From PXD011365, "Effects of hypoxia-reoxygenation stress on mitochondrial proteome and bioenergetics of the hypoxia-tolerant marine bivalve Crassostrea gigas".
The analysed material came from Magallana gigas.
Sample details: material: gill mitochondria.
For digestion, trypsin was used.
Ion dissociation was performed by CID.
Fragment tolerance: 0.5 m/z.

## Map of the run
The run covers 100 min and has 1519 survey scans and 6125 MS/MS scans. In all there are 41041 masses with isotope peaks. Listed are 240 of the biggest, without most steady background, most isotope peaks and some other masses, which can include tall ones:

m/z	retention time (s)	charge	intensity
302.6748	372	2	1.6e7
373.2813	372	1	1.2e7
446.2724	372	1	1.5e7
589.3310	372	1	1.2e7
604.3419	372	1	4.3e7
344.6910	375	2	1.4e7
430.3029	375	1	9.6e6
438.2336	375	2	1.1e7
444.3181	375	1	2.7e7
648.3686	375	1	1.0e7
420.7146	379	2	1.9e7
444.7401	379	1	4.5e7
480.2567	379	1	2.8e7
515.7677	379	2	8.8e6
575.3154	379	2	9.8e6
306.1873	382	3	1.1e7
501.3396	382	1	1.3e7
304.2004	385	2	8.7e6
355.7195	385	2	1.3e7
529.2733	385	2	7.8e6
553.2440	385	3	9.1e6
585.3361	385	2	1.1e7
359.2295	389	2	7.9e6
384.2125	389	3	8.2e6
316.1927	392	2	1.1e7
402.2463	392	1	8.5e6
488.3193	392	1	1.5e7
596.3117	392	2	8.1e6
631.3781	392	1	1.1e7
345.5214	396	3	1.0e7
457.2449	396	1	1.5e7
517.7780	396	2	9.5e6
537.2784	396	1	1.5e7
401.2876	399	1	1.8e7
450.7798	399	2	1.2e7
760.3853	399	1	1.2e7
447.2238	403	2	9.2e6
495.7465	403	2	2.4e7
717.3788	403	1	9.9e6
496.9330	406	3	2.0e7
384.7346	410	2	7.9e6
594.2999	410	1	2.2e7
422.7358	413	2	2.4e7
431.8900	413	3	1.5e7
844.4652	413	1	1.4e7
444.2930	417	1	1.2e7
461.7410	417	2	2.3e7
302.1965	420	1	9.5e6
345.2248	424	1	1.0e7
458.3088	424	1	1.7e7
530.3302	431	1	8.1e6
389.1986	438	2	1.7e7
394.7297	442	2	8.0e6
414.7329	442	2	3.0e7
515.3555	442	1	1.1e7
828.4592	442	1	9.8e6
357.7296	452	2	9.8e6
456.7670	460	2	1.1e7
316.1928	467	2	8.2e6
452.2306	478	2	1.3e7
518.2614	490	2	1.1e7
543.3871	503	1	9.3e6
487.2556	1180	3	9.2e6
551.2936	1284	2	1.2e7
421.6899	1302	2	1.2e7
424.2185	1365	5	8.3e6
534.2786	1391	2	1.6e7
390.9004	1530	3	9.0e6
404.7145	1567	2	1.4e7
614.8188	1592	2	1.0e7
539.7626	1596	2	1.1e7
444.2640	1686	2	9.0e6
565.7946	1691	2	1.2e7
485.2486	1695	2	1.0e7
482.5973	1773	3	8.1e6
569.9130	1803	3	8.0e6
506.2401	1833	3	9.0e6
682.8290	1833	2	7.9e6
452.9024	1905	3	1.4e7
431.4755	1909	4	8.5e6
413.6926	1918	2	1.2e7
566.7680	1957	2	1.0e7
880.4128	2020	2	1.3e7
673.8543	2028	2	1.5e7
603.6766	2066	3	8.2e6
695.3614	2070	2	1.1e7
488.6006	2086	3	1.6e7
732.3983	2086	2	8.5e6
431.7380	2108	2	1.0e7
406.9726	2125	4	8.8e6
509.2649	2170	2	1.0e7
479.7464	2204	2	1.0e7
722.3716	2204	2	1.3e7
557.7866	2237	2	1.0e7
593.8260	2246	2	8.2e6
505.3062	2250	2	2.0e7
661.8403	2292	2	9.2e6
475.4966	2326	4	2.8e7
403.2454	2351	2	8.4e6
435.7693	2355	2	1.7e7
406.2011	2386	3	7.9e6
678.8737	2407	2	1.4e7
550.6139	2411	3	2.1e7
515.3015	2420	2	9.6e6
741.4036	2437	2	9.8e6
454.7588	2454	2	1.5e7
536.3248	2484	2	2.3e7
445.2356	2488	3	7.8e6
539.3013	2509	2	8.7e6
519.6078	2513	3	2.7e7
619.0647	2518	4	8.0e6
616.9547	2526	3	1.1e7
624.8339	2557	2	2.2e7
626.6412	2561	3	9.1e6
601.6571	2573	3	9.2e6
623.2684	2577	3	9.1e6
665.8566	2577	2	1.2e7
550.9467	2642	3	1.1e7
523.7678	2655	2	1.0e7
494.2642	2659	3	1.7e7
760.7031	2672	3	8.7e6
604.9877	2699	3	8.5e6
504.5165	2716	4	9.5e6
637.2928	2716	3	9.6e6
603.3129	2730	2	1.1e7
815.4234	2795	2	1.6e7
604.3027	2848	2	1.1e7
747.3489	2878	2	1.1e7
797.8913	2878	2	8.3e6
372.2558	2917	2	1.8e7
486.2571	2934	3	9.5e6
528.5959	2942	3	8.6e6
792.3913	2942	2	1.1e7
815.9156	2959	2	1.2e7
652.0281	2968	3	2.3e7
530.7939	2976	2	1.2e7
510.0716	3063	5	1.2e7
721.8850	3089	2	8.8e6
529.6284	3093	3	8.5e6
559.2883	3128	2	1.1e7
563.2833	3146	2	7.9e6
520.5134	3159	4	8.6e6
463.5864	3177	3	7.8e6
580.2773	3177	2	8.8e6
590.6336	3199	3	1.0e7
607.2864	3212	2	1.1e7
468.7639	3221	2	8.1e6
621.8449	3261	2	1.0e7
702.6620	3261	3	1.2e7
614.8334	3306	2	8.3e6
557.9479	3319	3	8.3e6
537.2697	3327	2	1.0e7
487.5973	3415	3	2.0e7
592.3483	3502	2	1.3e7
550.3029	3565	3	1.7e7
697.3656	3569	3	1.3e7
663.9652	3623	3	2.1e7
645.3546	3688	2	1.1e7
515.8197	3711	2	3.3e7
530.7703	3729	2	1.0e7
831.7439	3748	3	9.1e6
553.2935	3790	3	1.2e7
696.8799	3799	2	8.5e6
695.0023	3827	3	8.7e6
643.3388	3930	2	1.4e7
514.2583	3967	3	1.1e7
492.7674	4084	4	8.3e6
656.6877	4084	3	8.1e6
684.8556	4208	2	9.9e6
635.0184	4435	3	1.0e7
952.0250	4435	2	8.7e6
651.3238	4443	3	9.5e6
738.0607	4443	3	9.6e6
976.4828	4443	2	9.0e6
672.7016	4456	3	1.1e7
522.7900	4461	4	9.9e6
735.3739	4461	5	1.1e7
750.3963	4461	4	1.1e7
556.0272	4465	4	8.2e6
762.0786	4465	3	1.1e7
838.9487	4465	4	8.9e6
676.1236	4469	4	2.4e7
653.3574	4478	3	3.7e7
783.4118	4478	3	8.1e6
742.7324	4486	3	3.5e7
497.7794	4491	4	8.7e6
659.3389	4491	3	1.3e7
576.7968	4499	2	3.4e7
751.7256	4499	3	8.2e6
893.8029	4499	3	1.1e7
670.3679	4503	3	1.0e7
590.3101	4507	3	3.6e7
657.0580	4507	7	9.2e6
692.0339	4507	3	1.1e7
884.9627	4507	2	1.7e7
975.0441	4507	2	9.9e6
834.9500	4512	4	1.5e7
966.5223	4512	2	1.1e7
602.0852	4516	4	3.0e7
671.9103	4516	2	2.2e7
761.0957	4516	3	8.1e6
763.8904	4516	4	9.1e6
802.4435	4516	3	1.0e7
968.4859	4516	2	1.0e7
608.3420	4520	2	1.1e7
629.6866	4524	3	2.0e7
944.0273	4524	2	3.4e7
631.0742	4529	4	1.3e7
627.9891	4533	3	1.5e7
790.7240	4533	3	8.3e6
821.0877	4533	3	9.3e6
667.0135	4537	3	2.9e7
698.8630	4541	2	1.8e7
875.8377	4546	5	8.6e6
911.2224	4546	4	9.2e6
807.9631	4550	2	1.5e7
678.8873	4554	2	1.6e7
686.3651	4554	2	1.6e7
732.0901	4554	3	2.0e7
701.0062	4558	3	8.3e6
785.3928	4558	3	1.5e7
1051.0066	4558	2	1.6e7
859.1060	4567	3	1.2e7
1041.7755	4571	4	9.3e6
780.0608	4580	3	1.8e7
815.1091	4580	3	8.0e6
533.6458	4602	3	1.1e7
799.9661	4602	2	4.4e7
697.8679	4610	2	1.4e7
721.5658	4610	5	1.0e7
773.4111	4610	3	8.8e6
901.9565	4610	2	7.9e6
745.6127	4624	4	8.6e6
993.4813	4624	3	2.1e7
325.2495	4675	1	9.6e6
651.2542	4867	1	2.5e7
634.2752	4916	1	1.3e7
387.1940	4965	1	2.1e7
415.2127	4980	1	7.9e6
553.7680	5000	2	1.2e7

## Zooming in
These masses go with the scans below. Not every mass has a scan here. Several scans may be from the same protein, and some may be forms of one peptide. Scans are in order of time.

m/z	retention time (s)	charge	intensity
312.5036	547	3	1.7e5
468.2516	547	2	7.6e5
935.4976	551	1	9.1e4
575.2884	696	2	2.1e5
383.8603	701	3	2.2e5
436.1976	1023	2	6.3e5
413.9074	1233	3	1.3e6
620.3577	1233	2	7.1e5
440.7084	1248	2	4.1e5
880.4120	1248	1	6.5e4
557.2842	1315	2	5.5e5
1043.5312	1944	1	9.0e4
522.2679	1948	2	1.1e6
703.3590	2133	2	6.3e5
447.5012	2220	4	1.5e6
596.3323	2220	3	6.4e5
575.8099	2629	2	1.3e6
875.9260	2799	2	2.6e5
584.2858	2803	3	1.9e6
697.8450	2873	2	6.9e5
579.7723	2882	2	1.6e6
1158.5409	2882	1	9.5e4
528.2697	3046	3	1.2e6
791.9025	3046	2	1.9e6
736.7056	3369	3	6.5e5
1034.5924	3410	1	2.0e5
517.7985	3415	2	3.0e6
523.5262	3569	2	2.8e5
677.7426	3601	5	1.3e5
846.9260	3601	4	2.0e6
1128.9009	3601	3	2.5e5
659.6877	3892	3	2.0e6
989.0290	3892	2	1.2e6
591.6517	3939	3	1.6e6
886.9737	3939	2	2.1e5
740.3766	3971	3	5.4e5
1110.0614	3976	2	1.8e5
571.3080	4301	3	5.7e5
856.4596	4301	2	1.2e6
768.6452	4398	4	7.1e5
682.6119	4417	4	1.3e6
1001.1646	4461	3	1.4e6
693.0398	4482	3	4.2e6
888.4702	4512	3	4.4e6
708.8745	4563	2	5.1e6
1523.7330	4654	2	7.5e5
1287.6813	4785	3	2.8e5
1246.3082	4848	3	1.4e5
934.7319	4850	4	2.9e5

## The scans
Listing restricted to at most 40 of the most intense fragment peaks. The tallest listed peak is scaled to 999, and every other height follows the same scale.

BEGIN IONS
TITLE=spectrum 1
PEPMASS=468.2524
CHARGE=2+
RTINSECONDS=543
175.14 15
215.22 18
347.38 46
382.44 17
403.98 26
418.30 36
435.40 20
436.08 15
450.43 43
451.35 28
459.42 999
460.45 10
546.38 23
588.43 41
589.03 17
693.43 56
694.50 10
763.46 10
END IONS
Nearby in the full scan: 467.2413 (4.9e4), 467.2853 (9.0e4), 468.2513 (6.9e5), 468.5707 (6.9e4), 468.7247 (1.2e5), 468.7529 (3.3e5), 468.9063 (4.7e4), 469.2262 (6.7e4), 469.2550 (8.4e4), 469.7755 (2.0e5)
Leading candidate: EIFKNER
Confidence: fairly confident
Also possible: -
From: NAD(P) transhydrogenase, mitochondrial (CGI_10012611, K1QU53, Magallana gigas)
Interpreted peaks:
459.42: precursor-18^2
693.43: y5
347.38: y5^2
418.30: y3
403.98: y6^2
546.38: y4
215.22: a2
175.14: y1
694.50: y5 13C

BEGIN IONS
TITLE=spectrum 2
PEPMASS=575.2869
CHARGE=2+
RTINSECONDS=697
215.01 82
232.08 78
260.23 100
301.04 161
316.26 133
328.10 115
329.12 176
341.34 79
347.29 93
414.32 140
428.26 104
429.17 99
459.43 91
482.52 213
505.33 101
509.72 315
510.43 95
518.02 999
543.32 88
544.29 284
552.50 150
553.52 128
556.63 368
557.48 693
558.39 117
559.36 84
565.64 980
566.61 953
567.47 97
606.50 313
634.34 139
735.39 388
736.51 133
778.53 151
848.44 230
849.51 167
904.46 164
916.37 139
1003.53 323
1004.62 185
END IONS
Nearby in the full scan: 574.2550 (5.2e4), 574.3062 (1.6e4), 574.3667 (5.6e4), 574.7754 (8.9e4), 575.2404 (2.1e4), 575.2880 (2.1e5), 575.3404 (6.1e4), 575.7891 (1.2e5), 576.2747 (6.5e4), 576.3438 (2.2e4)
Leading candidate: DANAGDRGFVK
Confidence: confident
Also possible: -
From: Uncharacterized protein (CGI_10017178, K1QFW9, Magallana gigas)
Interpreted peaks:
518.02: y10^2
1003.53: b10
606.50: y5
544.29: b6
482.52: y9^2
1004.62: b10 13C
849.51: y8
904.46: b9
301.04: b3
778.53: y7

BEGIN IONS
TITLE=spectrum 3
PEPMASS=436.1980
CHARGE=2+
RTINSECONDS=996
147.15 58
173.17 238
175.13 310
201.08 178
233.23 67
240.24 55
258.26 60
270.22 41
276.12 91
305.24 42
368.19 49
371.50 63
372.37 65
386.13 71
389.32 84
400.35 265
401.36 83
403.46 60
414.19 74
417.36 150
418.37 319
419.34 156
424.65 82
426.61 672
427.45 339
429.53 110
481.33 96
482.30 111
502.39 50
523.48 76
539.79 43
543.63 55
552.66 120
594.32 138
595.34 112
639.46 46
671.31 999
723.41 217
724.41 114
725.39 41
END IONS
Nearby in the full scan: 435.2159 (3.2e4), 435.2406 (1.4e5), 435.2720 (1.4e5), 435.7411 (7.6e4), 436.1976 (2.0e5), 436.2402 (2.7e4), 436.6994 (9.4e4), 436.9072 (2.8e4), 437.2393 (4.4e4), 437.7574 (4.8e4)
Leading candidate: not identified

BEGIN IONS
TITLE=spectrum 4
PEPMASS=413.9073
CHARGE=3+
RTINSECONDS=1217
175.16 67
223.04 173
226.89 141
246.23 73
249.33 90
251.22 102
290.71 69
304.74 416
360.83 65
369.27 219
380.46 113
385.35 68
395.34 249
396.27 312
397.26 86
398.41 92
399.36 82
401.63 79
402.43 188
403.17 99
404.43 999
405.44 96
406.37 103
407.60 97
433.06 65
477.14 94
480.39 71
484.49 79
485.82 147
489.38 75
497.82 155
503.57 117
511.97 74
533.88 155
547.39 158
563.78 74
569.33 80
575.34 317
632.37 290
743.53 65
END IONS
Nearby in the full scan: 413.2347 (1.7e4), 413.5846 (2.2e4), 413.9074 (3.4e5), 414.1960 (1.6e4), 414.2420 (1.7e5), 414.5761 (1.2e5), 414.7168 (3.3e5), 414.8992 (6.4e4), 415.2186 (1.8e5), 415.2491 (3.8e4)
Leading candidate: LRPLQEQEVK
Confidence: confident
Also possible: -
From: Peptidase M3A/M3B catalytic domain-containing protein (A0A8W8I696, Magallana gigas)
Interpreted peaks:
304.74: b5^2
632.37: y5
369.27: b6^2
547.39: b9^2
497.82: b8^2
485.82: y8^2
563.78: y9^2
246.23: y2
480.39: b4

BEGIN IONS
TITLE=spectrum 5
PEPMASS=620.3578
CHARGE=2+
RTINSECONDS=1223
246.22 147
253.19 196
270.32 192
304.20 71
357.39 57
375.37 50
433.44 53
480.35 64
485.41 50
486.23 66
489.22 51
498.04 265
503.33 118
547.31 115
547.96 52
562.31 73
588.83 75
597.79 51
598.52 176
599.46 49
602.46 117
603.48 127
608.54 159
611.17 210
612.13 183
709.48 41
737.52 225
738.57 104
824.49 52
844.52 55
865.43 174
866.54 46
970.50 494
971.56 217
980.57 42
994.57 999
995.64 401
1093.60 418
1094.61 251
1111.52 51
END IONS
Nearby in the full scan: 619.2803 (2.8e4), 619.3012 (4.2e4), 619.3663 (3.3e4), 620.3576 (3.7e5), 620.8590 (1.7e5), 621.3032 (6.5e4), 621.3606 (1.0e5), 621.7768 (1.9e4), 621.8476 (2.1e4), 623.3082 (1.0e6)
Same neutral mass as scan 4, at another charge and at about the same time. The peaks in common include that scan's b4, b8^2, b9^2 and y2.
Leading candidate: LRPLQEQEVK
Confidence: confident
Also possible: -
From: Peptidase M3A/M3B catalytic domain-containing protein (A0A8W8I696, Magallana gigas)
Interpreted peaks:
994.57: b8
970.50: y8
1093.60: b9
995.64: b8 13C
498.04: b8^2
1094.61: b9 13C
737.52: b6
971.56: y8 13C
611.17: precursor-18^2
253.19: b2-17
270.32: b2
865.43: b7
608.54: b5
246.22: y2
503.33: y4
547.31: b9^2
738.57: b6 13C
480.35: b4
357.39: y3-18
433.44: b7^2
485.41: y4-18
375.37: y3
866.54: b7 13C
709.48: a6

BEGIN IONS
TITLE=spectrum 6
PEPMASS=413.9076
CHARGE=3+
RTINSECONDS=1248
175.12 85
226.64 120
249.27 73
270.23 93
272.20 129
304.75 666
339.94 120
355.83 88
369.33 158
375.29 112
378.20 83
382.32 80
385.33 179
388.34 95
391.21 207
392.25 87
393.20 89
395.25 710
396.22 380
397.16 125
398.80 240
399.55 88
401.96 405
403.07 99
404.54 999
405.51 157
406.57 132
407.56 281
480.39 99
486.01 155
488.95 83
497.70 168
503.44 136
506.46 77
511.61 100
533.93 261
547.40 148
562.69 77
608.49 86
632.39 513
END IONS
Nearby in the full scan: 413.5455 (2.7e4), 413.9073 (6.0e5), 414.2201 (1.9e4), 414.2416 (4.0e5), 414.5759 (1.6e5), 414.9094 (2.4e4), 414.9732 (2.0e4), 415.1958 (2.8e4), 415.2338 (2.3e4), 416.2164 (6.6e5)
The same neutral mass as scan 5, in a different charge state and at about the same time. The peaks in common include scan 5's b2, b4, b5, b9^2, y3 and y4.
Leading candidate: LRPLQEQEVK
Confidence: confident
Also possible: -
From: Peptidase M3A/M3B catalytic domain-containing protein (A0A8W8I696, Magallana gigas)
Interpreted peaks:
304.75: b5^2
632.39: y5
369.33: b6^2
486.01: y8^2
547.40: b9^2
503.44: y4
375.29: y3
480.39: b4
270.23: b2
608.49: b5

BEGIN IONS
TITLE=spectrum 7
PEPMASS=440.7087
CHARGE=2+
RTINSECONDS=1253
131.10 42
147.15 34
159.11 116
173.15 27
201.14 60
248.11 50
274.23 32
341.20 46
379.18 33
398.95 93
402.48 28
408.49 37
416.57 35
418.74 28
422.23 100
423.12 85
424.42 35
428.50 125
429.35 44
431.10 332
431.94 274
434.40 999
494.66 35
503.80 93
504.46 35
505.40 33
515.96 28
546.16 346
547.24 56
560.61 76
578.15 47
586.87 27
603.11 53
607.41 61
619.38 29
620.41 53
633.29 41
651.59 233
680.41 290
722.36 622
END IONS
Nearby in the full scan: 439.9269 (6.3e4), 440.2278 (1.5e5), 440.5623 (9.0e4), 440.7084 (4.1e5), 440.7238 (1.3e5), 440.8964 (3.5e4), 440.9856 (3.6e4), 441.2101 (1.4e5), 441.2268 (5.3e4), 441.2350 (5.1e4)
Leading candidate: SADDLMTK
Confidence: confident
Also possible: -
From: Peptidase M3A/M3B catalytic domain-containing protein (A0A8W8I696, Magallana gigas)
Interpreted peaks:
722.36: y6
159.11: b2
607.41: y5
248.11: y2
131.10: a2
633.29: b6
147.15: y1
379.18: y3
274.23: b3

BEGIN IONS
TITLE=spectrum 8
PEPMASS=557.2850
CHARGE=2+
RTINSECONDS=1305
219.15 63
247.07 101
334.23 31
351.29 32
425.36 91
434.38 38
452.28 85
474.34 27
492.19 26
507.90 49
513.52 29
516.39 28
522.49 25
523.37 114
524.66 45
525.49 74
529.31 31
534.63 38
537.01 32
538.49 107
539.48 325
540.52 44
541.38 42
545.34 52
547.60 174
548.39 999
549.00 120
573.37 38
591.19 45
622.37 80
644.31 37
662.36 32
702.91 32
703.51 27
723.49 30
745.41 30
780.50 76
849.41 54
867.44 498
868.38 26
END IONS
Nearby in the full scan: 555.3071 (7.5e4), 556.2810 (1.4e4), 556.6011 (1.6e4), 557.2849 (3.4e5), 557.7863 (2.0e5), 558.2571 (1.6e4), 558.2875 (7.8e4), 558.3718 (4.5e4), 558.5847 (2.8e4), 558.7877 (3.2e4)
Leading candidate: VFSGTVATGM[Oxidation]K
Confidence: confident
Also possible: -
From: Uncharacterized protein (CGI_10017178, K1QFW9, Magallana gigas)
Interpreted peaks:
548.39: precursor-18^2
867.44: y9
523.37: y5
247.07: b2
425.36: y9-18^2
452.28: y4
622.37: y6
780.50: y8
219.15: a2
849.41: y9-18
507.90: y10^2
573.37: b6-18
644.31: b7-18
662.36: b7
351.29: y3
723.49: y7
745.41: b8-18
474.34: b5-18
868.38: y9 13C
492.19: b5

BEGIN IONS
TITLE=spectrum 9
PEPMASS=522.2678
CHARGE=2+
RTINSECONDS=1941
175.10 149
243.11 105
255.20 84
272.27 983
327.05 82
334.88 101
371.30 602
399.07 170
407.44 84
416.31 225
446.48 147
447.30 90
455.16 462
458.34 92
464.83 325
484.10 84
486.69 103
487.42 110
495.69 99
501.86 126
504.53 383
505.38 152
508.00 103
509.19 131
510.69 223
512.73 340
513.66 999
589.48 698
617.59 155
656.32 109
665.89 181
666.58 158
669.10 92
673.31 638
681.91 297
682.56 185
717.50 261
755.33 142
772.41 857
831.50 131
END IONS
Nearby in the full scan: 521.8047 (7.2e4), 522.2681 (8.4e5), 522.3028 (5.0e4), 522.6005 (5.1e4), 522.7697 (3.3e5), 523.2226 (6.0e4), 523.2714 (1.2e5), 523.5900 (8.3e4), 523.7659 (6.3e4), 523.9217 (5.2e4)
Leading candidate: DPNQAFVPR
Confidence: confident
Also possible: -
From: Alpha-1,4 glucan phosphorylase (A0A8W8I597, Magallana gigas)
Interpreted peaks:
513.66: precursor-18^2
272.27: y2
772.41: b7
589.48: y5
673.31: b6
371.30: y3
455.16: b4
464.83: y8^2
717.50: y6
416.31: y7^2
175.10: y1
755.33: b7-17
509.19: b5-17
831.50: y7
656.32: b6-17
255.20: y2-17
327.05: b3

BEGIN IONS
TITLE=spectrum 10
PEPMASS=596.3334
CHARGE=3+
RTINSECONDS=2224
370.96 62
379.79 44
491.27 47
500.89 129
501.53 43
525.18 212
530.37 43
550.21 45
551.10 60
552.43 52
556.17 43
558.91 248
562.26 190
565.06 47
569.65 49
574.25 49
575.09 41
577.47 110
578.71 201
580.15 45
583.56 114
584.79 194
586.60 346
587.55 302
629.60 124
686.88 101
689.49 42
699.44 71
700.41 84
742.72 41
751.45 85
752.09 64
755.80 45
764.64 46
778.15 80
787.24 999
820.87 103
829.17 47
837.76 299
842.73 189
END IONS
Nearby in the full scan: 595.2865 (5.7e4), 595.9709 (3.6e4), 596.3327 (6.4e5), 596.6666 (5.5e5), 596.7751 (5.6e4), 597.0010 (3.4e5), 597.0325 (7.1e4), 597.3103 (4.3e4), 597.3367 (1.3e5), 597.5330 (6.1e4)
Leading candidate: LTAEDKELEEKQLLK
Confidence: confident
Also possible: -
From: Uncharacterized protein (CGI_10017178, K1QFW9, Magallana gigas)
Interpreted peaks:
787.24: b7 or y13^2
837.76: y14^2
558.91: y14^3
525.18: y13^3
500.89: y8^2
629.60: y10^2 or y5
820.87: b14^2
686.88: y11^2
751.45: y12^2

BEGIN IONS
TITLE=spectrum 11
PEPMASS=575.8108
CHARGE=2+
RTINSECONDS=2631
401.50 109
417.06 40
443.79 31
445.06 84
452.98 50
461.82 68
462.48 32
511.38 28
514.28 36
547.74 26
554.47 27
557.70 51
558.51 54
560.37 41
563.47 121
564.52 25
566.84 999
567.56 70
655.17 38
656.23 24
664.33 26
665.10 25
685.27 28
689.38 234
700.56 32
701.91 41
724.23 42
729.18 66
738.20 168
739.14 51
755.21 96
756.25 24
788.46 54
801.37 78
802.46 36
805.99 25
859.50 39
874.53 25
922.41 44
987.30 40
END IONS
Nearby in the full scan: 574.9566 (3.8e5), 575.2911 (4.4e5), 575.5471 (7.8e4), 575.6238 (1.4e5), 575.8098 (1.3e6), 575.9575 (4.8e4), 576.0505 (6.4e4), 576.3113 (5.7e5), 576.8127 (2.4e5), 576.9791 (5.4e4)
Leading candidate: QYAVDSNLLK
Confidence: confident
Also possible: -
From: Peptidase M3A/M3B catalytic domain-containing protein (A0A8W8I696, Magallana gigas)
Interpreted peaks:
566.84: precursor-18^2
689.38: y6
445.06: b4-17
788.46: y7
560.37: b5-17
859.50: y8
664.33: b6
874.53: b8-17

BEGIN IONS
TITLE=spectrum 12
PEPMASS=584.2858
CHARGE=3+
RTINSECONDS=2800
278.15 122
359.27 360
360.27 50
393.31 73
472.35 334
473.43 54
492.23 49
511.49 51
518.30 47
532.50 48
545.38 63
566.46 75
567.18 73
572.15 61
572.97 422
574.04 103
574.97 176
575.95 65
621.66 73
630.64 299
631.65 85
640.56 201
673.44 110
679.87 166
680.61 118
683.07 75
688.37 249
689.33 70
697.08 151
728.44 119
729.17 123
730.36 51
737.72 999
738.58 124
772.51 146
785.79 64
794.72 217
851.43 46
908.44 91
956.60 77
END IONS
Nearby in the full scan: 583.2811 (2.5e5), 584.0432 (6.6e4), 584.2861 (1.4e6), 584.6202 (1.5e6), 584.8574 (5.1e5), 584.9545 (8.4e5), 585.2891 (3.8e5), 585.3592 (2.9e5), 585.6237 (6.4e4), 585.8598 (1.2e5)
Leading candidate: YNDVTHIGYTDLPSR
Confidence: confident
Also possible: -
From: NAD(P) transhydrogenase, mitochondrial (CGI_10012611, K1QU53, Magallana gigas)
Interpreted peaks:
737.72: y13^2
359.27: y3
472.35: y4
630.64: y11^2
688.37: y6
794.72: y14^2
640.56: b11^2
679.87: y12^2
697.08: b12^2
278.15: b2
728.44: y13-18^2
908.44: y8
393.31: b3
689.33: y6 13C
473.43: y4 13C
511.49: y9^2
730.36: b6
360.27: y3 13C
492.23: b4
532.50: b9^2
851.43: y7

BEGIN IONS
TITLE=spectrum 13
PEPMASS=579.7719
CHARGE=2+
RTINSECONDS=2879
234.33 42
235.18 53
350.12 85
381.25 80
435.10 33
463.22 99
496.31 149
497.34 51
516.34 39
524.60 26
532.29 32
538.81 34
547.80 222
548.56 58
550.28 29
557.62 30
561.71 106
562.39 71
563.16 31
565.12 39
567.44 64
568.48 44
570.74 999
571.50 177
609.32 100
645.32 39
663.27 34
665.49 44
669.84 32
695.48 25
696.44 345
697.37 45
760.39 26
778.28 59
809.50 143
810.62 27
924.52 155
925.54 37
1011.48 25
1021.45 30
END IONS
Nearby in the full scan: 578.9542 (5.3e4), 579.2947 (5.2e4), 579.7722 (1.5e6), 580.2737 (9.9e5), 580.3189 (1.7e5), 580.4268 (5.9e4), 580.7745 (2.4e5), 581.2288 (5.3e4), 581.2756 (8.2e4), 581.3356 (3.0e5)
Leading candidate: M[Oxidation]SDLSIDFSK
Confidence: confident
Also possible: -
From: Peptidase M3A/M3B catalytic domain-containing protein (A0A8W8I696, Magallana gigas)
Interpreted peaks:
570.74: precursor-18^2
696.44: y6
924.52: y8
496.31: y4
809.50: y7
609.32: y5
463.22: b4
350.12: b3
381.25: y3
778.28: b7
235.18: b2
497.34: y4 13C
697.37: y6 13C
234.33: y2
645.32: b6-18
663.27: b6
532.29: b5-18
550.28: b5
810.62: y7 13C
760.39: b7-18
1011.48: y9

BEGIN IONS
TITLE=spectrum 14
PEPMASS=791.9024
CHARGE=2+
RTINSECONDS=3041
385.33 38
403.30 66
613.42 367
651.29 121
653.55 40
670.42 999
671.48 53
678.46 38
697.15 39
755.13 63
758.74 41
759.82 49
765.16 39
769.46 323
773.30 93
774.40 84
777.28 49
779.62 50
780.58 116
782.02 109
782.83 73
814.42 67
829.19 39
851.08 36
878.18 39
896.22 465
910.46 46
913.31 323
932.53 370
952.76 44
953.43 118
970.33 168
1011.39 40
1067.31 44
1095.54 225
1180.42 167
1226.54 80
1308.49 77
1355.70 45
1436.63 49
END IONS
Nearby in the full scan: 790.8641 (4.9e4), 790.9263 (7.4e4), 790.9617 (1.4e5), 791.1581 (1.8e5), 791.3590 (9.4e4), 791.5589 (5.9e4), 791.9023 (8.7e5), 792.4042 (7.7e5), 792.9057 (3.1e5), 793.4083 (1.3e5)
Leading candidate: LNEMYYVGPIQQK
Confidence: confident
Also possible: -
From: ATP synthase subunit b (A0A8W8J0D1, Magallana gigas)
Interpreted peaks:
670.42: y6
932.53: y8
613.42: y5
769.46: y7
913.31: b7
1095.54: y9
970.33: b8
1180.42: b10
651.29: b5
953.43: b8-17
1226.54: y10
1308.49: b11
814.42: b6
403.30: y3
671.48: y6 13C
1436.63: b12
1355.70: y11
1067.31: b9
678.46: y11^2

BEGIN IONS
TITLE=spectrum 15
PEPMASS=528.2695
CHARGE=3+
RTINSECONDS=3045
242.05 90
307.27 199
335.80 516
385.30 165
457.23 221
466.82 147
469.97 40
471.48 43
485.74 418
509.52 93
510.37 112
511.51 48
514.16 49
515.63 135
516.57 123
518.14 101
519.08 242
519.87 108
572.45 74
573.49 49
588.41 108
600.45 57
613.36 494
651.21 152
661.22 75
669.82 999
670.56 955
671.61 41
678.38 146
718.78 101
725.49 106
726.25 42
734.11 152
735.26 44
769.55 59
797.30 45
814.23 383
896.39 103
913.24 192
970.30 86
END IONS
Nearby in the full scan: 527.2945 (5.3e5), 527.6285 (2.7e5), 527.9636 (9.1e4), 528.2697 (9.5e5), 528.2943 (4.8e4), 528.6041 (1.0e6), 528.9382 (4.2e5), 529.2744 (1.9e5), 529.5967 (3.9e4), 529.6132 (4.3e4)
Same neutral mass as scan 14, at another charge and at about the same time. Shared peaks include that scan's b5, b6, b7, b8, y5, y6, y7 and y11^2.
Leading candidate: LNEMYYVGPIQQK
Confidence: confident
Also possible: -
From: ATP synthase subunit b (A0A8W8J0D1, Magallana gigas)
Interpreted peaks:
670.56: y6
335.80: y6^2
613.36: y5
485.74: b8^2
814.23: b6
457.23: b7^2
307.27: y5^2
913.24: b7
385.30: y7^2
651.21: b5
466.82: y8^2
678.38: y11^2
718.78: b12^2
970.30: b8
769.55: y7
797.30: b6-17
671.61: y6 13C

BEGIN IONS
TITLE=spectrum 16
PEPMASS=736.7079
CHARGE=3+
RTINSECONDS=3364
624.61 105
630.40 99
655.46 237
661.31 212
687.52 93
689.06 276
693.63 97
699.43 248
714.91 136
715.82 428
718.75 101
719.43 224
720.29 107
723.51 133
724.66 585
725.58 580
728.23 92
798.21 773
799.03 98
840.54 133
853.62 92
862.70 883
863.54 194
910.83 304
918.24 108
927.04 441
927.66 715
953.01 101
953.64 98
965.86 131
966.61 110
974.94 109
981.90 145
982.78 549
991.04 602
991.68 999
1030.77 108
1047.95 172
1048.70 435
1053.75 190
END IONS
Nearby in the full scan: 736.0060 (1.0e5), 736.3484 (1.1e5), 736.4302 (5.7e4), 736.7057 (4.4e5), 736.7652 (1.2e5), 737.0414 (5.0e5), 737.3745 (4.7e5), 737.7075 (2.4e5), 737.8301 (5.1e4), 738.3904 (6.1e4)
Leading candidate: INQEEFAEM[Oxidation]QLNITDIKR
Confidence: fairly confident
Also possible: -
From: Sema domain-containing protein (A0A8W8LTF4, Magallana gigas)
Interpreted peaks:
862.70: y14^2
798.21: y13^2
991.04: y16^2
724.66: y12^2
927.04: y15^2
689.06: y11^2
1047.95: y17^2
723.51: b12-18^2
624.61: y10^2
953.64: b16^2

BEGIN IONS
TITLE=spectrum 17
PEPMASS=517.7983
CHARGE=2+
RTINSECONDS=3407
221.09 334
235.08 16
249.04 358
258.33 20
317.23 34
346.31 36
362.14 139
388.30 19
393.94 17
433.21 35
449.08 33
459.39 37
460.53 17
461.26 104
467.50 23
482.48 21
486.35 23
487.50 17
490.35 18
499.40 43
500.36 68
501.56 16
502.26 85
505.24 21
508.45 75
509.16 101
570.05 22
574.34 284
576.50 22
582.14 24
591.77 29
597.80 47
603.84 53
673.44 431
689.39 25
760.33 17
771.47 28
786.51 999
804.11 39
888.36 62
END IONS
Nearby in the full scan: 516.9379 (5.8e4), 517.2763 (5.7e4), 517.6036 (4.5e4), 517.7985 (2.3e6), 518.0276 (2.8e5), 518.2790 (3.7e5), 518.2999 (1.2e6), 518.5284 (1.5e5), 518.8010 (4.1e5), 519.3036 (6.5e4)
Leading candidate: TFLVDLAQK
Confidence: confident
Also possible: -
From: Peptidase M3A/M3B catalytic domain-containing protein (A0A8W8I696, Magallana gigas)
Interpreted peaks:
786.51: y7
673.44: y6
249.04: b2
221.09: a2
574.34: y5
362.14: b3
461.26: b4
888.36: b8
459.39: y4
346.31: y3
433.21: a4
689.39: b6
467.50: y8^2
576.50: b5

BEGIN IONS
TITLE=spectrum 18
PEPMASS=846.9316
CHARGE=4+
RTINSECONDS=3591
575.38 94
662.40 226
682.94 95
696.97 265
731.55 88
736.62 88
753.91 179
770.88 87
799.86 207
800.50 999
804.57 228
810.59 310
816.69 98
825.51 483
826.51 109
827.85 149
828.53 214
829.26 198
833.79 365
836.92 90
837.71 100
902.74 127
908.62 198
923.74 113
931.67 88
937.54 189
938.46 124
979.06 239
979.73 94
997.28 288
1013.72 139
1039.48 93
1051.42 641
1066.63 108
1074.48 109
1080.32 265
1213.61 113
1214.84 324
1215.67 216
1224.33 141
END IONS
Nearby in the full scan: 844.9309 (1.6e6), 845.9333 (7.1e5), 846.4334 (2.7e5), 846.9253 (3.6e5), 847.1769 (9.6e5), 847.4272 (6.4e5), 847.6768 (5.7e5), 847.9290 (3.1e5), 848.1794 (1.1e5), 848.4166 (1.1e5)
Leading candidate: YNDVTHIGYTDLPSRLPTQSSTLYSNNISK
Confidence: fairly confident
Also possible: -
From: NAD(P) transhydrogenase, mitochondrial (CGI_10012611, K1QU53, Magallana gigas)
Interpreted peaks:
1051.42: b28^3
825.51: y7
997.28: y18^2
696.97: b12^2 or y19-18^3
662.40: y6
753.91: b20^3
1224.33: b22^2
1013.72: b18-18^2 or b27^3
923.74: b16^2
1213.61: y11
826.51: y7 13C
816.69: b22^3
575.38: y5
1039.48: y9

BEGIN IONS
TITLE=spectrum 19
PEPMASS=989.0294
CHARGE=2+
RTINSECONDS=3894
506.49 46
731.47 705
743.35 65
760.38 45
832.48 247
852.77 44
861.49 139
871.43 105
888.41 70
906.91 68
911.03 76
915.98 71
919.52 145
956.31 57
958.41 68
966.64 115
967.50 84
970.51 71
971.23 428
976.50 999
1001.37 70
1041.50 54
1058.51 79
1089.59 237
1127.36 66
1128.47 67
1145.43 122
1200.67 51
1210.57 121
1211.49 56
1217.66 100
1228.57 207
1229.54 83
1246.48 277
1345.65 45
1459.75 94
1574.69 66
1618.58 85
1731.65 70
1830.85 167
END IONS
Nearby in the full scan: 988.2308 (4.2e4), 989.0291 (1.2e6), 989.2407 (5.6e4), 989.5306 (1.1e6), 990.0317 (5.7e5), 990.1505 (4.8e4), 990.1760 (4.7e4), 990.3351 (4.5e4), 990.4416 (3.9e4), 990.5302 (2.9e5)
Leading candidate: GVVFDNQQIGSTPQFLVK
Confidence: confident
Also possible: -
From: Uncharacterized protein (CGI_10017178, K1QFW9, Magallana gigas)
Interpreted peaks:
976.50: y9
731.47: y6
1246.48: b12
832.48: y7
1089.59: y10
1228.57: b12-18
1830.85: b17
919.52: y8
861.49: y15^2
1145.43: b11
871.43: b8-17
1217.66: y11
1459.75: y13
1618.58: b15
1058.51: b10
911.03: y16^2
888.41: b8
1001.37: b9
958.41: y9-18
1128.47: b11-17
1574.69: y14
1127.36: b11-18
743.35: b7-17
1041.50: b10-17
1200.67: y11-17
506.49: y4
760.38: b7
1345.65: y12

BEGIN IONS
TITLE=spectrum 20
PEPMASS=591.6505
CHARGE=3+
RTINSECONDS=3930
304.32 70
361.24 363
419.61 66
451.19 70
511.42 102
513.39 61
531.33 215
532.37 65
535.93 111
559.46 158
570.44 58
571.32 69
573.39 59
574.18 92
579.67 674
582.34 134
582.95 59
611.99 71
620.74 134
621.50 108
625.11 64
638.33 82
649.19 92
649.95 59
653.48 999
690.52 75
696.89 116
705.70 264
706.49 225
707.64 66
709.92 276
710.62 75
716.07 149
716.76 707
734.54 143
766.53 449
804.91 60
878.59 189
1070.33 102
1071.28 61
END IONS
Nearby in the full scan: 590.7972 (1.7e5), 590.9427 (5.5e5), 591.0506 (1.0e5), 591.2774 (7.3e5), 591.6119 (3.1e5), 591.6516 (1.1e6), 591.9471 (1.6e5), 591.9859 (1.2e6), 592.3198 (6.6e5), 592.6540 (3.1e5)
Leading candidate: QILLGMFDQTIHTQK
Confidence: fairly confident
Also possible: -
From: Peptidase M3A/M3B catalytic domain-containing protein (A0A8W8I696, Magallana gigas)
Interpreted peaks:
653.48: y11^2
766.53: y13^2
709.92: y12^2
559.46: y9^2
511.42: y13^3
574.18: b10^2
638.33: b6-18
690.52: b12-18^2
625.11: y10^2
513.39: y4
804.91: b14-18^2

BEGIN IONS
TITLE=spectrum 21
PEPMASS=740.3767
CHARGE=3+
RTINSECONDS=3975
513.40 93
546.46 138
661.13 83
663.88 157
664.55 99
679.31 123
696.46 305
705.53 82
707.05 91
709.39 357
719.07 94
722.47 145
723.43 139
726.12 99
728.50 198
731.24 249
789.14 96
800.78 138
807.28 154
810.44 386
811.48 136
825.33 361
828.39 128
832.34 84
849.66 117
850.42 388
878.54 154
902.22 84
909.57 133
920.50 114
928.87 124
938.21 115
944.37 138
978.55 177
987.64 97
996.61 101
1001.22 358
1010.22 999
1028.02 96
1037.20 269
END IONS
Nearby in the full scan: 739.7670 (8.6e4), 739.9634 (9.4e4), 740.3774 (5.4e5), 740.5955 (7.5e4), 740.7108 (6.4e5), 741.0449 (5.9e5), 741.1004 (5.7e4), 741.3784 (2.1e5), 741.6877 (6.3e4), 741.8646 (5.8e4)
Leading candidate: TVYDTVGALSSESVTYNSVVK
Confidence: confident
Also possible: -
From: Peptidase M3A/M3B catalytic domain-containing protein (A0A8W8I696, Magallana gigas)
Interpreted peaks:
1010.22: y19^2
810.44: y7
709.39: y6
696.46: b14-18^2
1037.20: b20^2
978.55: y9-18 or b19-18^2
546.46: y5
811.48: y7 13C
909.57: y8
679.31: b6
938.21: b18^2
920.50: b9
996.61: y9
987.64: b19^2
1028.02: b20-18^2
707.05: y13^2
705.53: b14^2

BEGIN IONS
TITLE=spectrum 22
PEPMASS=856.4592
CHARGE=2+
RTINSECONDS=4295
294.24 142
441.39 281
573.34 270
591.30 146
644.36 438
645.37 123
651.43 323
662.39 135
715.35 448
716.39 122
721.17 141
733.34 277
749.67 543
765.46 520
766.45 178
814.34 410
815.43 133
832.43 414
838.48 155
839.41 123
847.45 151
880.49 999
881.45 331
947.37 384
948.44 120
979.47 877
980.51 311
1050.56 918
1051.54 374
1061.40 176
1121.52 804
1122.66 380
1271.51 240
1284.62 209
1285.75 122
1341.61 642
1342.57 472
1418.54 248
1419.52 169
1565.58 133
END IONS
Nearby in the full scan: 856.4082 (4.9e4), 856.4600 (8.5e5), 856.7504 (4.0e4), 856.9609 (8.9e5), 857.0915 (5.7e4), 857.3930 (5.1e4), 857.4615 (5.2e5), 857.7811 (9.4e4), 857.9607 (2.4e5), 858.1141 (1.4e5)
Leading candidate: TLGVGYAAVDNPIFFK
Confidence: confident
Also possible: -
From: NAD(P) transhydrogenase, mitochondrial (CGI_10012611, K1QU53, Magallana gigas)
Interpreted peaks:
880.49: y7
1050.56: y9
979.47: y8
1121.52: y10
1341.61: y12
749.67: y14^2
765.46: y6
1342.57: y12 13C
715.35: b8-18
644.36: b7-18
832.43: b9
814.34: b9-18
947.37: b10
1122.66: y10 13C
1051.54: y9 13C
881.45: y7 13C
651.43: y5
980.51: y8 13C
441.39: y3
733.34: b8
573.34: b6-18
1418.54: b14
1271.51: b13
1284.62: y11
766.45: y6 13C
1061.40: b11
1419.52: b14 13C
847.45: precursor-18^2
591.30: b6
294.24: y2
721.17: y13^2
662.39: b7
815.43: b9-18 13C
1565.58: b15
645.37: b7-18 13C
716.39: b8-18 13C
1285.75: y11 13C
948.44: b10 13C

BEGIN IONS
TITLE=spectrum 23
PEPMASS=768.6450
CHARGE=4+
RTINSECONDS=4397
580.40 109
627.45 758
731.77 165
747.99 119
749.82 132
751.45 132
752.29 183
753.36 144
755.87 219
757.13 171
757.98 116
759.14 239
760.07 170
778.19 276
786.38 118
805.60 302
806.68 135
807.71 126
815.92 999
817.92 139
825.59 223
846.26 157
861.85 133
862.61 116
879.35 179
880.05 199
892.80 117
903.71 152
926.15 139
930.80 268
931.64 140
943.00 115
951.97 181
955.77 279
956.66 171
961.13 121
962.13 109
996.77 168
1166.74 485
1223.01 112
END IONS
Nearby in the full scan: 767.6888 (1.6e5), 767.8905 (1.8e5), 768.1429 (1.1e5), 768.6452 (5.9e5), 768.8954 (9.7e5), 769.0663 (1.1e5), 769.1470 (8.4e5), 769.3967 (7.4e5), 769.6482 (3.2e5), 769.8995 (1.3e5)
Leading candidate: SFESFPDKVAIQLNDTHPSM[Oxidation]AIPELLR
Confidence: fairly confident
Also possible: -
From: Alpha-1,4 glucan phosphorylase (A0A8W8I597, Magallana gigas)
Interpreted peaks:
815.92: b22^3
627.45: y5
1166.74: b21^2
805.60: y14^2
731.77: b13^2
903.71: y24^3
926.15: y16^2
861.85: y15^2
1223.01: b22^2

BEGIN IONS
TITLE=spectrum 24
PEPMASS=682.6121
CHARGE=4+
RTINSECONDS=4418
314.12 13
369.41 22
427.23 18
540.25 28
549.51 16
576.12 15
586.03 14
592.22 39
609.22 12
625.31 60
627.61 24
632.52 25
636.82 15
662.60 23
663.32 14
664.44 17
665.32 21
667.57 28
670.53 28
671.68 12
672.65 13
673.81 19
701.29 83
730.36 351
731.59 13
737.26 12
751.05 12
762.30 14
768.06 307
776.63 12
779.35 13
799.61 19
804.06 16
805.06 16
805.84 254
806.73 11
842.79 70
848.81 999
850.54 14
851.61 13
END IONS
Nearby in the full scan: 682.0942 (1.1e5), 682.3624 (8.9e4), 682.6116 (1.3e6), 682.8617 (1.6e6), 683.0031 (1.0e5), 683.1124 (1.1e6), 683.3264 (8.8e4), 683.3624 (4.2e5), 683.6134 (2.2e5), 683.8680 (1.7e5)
Leading candidate: AIEILSDIVQNSKLDEQEIERER
Confidence: fairly confident
Also possible: -
From: Mitochondrial-processing peptidase subunit beta (A0A8W8LKQ2, Magallana gigas)
Interpreted peaks:
848.81: y21^3
730.36: y18^3
768.06: y19^3
805.84: y20^3
701.29: y17^3
625.31: y15^3
592.22: y14^3
540.25: b5

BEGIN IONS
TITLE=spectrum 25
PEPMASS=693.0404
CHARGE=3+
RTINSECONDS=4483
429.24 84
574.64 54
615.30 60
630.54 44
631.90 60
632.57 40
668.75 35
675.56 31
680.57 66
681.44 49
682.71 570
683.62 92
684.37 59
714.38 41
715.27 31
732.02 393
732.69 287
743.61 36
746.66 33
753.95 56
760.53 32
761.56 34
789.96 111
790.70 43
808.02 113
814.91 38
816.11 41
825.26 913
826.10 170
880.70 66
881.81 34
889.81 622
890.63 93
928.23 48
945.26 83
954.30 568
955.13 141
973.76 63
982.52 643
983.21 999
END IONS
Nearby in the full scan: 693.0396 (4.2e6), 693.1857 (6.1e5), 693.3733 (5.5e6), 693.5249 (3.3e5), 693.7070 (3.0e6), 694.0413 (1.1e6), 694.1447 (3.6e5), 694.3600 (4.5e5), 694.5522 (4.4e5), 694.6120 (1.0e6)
Leading candidate: IGEEWVTDLYQLQNLKK
Confidence: confident
Also possible: -
From: Alpha-1,4 glucan phosphorylase (A0A8W8I597, Magallana gigas)
Interpreted peaks:
825.26: y13^2
982.52: y16^2
889.81: y14^2
682.71: y11^2
954.30: y15^2
732.02: y12^2
429.24: b4
945.26: y15-18^2
615.30: b5
631.90: y10^2
574.64: y9^2
714.38: b6
743.61: y6

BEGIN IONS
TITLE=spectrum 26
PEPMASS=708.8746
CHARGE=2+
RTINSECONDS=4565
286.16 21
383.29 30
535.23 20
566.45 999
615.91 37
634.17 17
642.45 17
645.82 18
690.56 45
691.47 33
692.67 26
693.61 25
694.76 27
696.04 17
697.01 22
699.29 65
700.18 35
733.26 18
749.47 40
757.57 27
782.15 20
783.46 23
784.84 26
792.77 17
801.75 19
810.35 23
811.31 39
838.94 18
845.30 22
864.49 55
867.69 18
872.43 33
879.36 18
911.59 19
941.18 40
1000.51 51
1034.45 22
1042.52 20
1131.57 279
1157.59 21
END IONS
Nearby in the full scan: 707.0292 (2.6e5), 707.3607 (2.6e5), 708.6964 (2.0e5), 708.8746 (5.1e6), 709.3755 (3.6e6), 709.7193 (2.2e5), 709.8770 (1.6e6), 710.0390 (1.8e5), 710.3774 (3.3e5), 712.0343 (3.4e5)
Leading candidate: EGVPGLDNFLDKL
Confidence: confident
Also possible: -
From: Uncharacterized protein (CGI_10017178, K1QFW9, Magallana gigas)
Interpreted peaks:
566.45: y10^2
1131.57: y10
864.49: y7
749.47: y6
615.91: y11^2
383.29: b4
1034.45: y9
1157.59: b11
286.16: b3
1042.52: b10
535.23: b6-18

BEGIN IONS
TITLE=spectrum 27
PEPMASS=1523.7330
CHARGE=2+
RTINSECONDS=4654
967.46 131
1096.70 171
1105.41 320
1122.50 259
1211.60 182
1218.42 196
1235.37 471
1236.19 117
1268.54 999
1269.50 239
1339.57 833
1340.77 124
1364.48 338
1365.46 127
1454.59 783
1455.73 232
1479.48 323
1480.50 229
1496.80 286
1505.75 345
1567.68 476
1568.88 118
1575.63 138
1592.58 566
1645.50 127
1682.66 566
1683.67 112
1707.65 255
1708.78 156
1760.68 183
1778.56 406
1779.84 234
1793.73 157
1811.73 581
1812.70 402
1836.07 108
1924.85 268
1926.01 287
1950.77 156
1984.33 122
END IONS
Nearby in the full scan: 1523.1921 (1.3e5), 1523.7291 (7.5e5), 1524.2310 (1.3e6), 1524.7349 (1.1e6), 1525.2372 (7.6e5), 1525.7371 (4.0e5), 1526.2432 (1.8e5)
Leading candidate: FVNQYVEEIIEDLDAGDETSDLLFGSK
Confidence: fairly confident
Also possible: -
From: Sema domain-containing protein (A0A8W8LTF4, Magallana gigas)
Interpreted peaks:
1268.54: y12
1339.57: y13
1454.59: y14
1811.73: y17
1682.66: y16
1592.58: b13
1567.68: y15
1235.37: b10
1812.70: y17 13C
1364.48: b11
1479.48: b12
1105.41: b9-17
1926.01: y18 13C
1924.85: y18
1122.50: b9
1707.65: b14
1269.50: y12 13C
1455.73: y14 13C
1480.50: b12 13C
1218.42: b10-17
1760.68: b15-18
1211.60: y11
1793.73: y17-18
1708.78: b14 13C
1950.77: b17
1575.63: b13-17
967.46: y9
1365.46: b11 13C
1340.77: y13 13C
1568.88: y15 13C
1236.19: b10 13C
1683.67: y16 13C

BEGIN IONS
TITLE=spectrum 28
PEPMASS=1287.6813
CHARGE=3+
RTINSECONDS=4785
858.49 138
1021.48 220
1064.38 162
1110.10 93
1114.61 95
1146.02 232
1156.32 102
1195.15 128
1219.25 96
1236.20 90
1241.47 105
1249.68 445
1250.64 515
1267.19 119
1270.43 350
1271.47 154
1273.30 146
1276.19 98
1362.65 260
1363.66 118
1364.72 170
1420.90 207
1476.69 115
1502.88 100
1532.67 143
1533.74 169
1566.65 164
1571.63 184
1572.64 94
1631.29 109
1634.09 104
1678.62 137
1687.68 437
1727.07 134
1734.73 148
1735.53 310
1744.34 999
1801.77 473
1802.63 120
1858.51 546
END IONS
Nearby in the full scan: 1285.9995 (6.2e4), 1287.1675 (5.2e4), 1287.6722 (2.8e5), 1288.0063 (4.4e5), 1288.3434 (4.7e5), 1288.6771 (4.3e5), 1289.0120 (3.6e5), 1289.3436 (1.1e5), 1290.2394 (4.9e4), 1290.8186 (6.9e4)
Leading candidate: QYAVDSNLLKEYFPMEVVTTGLLDIYQELLDLK
Confidence: fairly confident
Also possible: -
From: Peptidase M3A/M3B catalytic domain-containing protein (A0A8W8I696, Magallana gigas)
Interpreted peaks:
1744.34: b30^2
1801.77: b31^2
1249.68: y10
1687.68: b29^2
1362.65: y11
1146.02: y20^2
1021.48: y8
1420.90: b25^2
1571.63: b13
1566.65: b27^2
1064.38: b18^2
1734.73: y15
1532.67: y13
858.49: y7
1363.66: y11 13C
1476.69: y25-18^2
1631.29: b28^2
1156.32: b20-18^2 or b20-17^2
1219.25: y21^2
1114.61: b19^2 or b10-18
1572.64: b13 13C

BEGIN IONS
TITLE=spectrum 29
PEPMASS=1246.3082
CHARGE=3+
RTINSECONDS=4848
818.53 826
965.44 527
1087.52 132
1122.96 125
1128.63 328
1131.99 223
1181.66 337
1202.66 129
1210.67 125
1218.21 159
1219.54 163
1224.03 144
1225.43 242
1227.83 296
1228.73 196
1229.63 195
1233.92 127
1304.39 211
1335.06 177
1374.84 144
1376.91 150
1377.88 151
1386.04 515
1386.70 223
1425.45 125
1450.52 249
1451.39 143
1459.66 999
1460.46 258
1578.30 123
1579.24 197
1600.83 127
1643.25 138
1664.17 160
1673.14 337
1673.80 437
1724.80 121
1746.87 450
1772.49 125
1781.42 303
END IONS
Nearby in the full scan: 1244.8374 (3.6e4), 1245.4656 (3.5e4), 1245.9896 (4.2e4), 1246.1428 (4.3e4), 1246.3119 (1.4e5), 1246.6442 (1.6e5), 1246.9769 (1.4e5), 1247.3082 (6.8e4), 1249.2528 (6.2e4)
Leading candidate: TIDVDAIVNVIDSAEKFVYVAVMDYFPTTQFPK with an M+1 precursor
Confidence: tentative
Also possible: -
From: PLD phosphodiesterase domain-containing protein (A0A8W8I7W1, Magallana gigas), if the peptide is right
Interpreted peaks:
1459.66: b26^2
818.53: y7
965.44: y8
1386.04: b25^2
1746.87: b31^2
1673.80: b30^2
1181.66: b22^2
1128.63: y9
1131.99: b21^2
1374.84: y11
1087.52: b20-18^2

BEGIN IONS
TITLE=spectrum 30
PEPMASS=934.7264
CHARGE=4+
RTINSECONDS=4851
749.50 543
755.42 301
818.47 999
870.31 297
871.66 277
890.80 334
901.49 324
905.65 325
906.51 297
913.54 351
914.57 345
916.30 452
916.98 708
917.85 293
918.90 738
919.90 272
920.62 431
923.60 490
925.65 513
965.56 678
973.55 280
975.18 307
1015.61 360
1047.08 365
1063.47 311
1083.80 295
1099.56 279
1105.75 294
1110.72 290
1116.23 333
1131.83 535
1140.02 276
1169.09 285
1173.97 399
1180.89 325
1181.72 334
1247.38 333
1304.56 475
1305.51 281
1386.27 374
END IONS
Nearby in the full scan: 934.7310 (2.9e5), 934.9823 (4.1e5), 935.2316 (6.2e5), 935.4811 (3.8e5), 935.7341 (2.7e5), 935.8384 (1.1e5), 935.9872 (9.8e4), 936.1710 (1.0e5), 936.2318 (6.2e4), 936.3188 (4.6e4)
Leading candidate: TIDVDAIVNVIDSAEKFVYVAVMDYFPTTQFPK
Confidence: fairly confident
Also possible: -
From: PLD phosphodiesterase domain-containing protein (A0A8W8I7W1, Magallana gigas)
Interpreted peaks:
818.47: y7
965.56: y8 or b18^2
1304.56: b24^2
916.30: b17^2
1386.27: b25^2
1047.08: b19^2
1181.72: b22^2
1247.38: b23^2

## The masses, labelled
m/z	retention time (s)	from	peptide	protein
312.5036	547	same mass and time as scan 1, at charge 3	EIFKNER	NAD(P) transhydrogenase, mitochondrial (K1QU53)
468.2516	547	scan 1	EIFKNER	NAD(P) transhydrogenase, mitochondrial (K1QU53)
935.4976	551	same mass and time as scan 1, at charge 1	EIFKNER	NAD(P) transhydrogenase, mitochondrial (K1QU53)
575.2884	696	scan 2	DANAGDRGFVK	Uncharacterized protein (K1QFW9)
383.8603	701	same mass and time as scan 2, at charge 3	DANAGDRGFVK	Uncharacterized protein (K1QFW9)
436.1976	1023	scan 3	no label	-
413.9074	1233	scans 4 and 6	LRPLQEQEVK	Peptidase M3A/M3B catalytic domain-containing protein (A0A8W8I696)
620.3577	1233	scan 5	LRPLQEQEVK	Peptidase M3A/M3B catalytic domain-containing protein (A0A8W8I696)
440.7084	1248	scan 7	SADDLMTK	Peptidase M3A/M3B catalytic domain-containing protein (A0A8W8I696)
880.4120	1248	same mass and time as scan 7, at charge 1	SADDLMTK	Peptidase M3A/M3B catalytic domain-containing protein (A0A8W8I696)
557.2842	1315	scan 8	VFSGTVATGM[Oxidation]K	Uncharacterized protein (K1QFW9)
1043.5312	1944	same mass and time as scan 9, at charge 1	DPNQAFVPR	Alpha-1,4 glucan phosphorylase (A0A8W8I597)
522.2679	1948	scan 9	DPNQAFVPR	Alpha-1,4 glucan phosphorylase (A0A8W8I597)
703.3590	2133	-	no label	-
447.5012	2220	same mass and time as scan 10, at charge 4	LTAEDKELEEKQLLK	Uncharacterized protein (K1QFW9)
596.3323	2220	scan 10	LTAEDKELEEKQLLK	Uncharacterized protein (K1QFW9)
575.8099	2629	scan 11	QYAVDSNLLK	Peptidase M3A/M3B catalytic domain-containing protein (A0A8W8I696)
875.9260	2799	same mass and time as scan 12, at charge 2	YNDVTHIGYTDLPSR	NAD(P) transhydrogenase, mitochondrial (K1QU53)
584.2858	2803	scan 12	YNDVTHIGYTDLPSR	NAD(P) transhydrogenase, mitochondrial (K1QU53)
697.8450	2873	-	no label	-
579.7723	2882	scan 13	M[Oxidation]SDLSIDFSK	Peptidase M3A/M3B catalytic domain-containing protein (A0A8W8I696)
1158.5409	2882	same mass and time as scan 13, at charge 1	M[Oxidation]SDLSIDFSK	Peptidase M3A/M3B catalytic domain-containing protein (A0A8W8I696)
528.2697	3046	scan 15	LNEMYYVGPIQQK	ATP synthase subunit b (A0A8W8J0D1)
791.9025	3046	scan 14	LNEMYYVGPIQQK	ATP synthase subunit b (A0A8W8J0D1)
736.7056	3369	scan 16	INQEEFAEM[Oxidation]QLNITDIKR	Sema domain-containing protein (A0A8W8LTF4)
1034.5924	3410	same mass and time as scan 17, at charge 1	TFLVDLAQK	Peptidase M3A/M3B catalytic domain-containing protein (A0A8W8I696)
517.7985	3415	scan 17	TFLVDLAQK	Peptidase M3A/M3B catalytic domain-containing protein (A0A8W8I696)
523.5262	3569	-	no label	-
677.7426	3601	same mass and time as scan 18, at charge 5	YNDVTHIGYTDLPSRLPTQSSTLYSNNISK	NAD(P) transhydrogenase, mitochondrial (K1QU53)
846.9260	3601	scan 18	YNDVTHIGYTDLPSRLPTQSSTLYSNNISK	NAD(P) transhydrogenase, mitochondrial (K1QU53)
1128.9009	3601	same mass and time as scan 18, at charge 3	YNDVTHIGYTDLPSRLPTQSSTLYSNNISK	NAD(P) transhydrogenase, mitochondrial (K1QU53)
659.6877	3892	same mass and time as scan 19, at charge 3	GVVFDNQQIGSTPQFLVK	Uncharacterized protein (K1QFW9)
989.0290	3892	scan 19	GVVFDNQQIGSTPQFLVK	Uncharacterized protein (K1QFW9)
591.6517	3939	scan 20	QILLGMFDQTIHTQK	Peptidase M3A/M3B catalytic domain-containing protein (A0A8W8I696)
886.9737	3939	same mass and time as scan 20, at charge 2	QILLGMFDQTIHTQK	Peptidase M3A/M3B catalytic domain-containing protein (A0A8W8I696)
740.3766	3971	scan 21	TVYDTVGALSSESVTYNSVVK	Peptidase M3A/M3B catalytic domain-containing protein (A0A8W8I696)
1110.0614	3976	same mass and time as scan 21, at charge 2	TVYDTVGALSSESVTYNSVVK	Peptidase M3A/M3B catalytic domain-containing protein (A0A8W8I696)
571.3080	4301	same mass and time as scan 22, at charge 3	TLGVGYAAVDNPIFFK	NAD(P) transhydrogenase, mitochondrial (K1QU53)
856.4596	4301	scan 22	TLGVGYAAVDNPIFFK	NAD(P) transhydrogenase, mitochondrial (K1QU53)
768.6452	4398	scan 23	SFESFPDKVAIQLNDTHPSM[Oxidation]AIPELLR	Alpha-1,4 glucan phosphorylase (A0A8W8I597)
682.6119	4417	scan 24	AIEILSDIVQNSKLDEQEIERER	Mitochondrial-processing peptidase subunit beta (A0A8W8LKQ2)
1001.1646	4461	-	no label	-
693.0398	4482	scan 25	IGEEWVTDLYQLQNLKK	Alpha-1,4 glucan phosphorylase (A0A8W8I597)
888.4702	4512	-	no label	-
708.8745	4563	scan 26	EGVPGLDNFLDKL	Uncharacterized protein (K1QFW9)
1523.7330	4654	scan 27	FVNQYVEEIIEDLDAGDETSDLLFGSK	Sema domain-containing protein (A0A8W8LTF4)
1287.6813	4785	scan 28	QYAVDSNLLKEYFPMEVVTTGLLDIYQELLDLK	Peptidase M3A/M3B catalytic domain-containing protein (A0A8W8I696)
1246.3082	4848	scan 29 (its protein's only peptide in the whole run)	TIDVDAIVNVIDSAEKFVYVAVMDYFPTTQFPK with an M+1 precursor (uncertain)	PLD phosphodiesterase domain-containing protein (A0A8W8I7W1), if the peptide is right (rests on one peptide)
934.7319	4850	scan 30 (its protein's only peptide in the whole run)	TIDVDAIVNVIDSAEKFVYVAVMDYFPTTQFPK	PLD phosphodiesterase domain-containing protein (A0A8W8I7W1) (rests on one peptide)

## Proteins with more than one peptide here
- Scans 1, 12, 18 and 22: 4 peptides of NAD(P) transhydrogenase, mitochondrial (CGI_10012611, K1QU53, Magallana gigas). These scans cover residues 60-66, 558-587 and 1226-1241 of its 1269 residues.
- Scans 2, 8, 10, 19 and 26: 5 peptides of Uncharacterized protein (CGI_10017178, K1QFW9, Magallana gigas). These scans cover residues 274-284, 316-330, 409-419, 761-778 and 839-851 of its 851 residues.
- Scans 4, 5, 6, 7, 11, 13, 17, 20, 21 and 28: 8 peptides of Peptidase M3A/M3B catalytic domain-containing protein (A0A8W8I696, Magallana gigas). These scans cover residues 21-28, 31-51, 155-164, 277-295, 332-364 and 538-552 of its 665 residues.
- Scans 9, 23 and 25: 3 peptides of Alpha-1,4 glucan phosphorylase (A0A8W8I597, Magallana gigas). These scans cover residues 328-354, 510-526 and 596-604 of its 900 residues.
- Scans 16 and 27: 2 peptides of Sema domain-containing protein (A0A8W8LTF4, Magallana gigas). These scans cover residues 1256-1273 and 1814-1840 of its 1852 residues.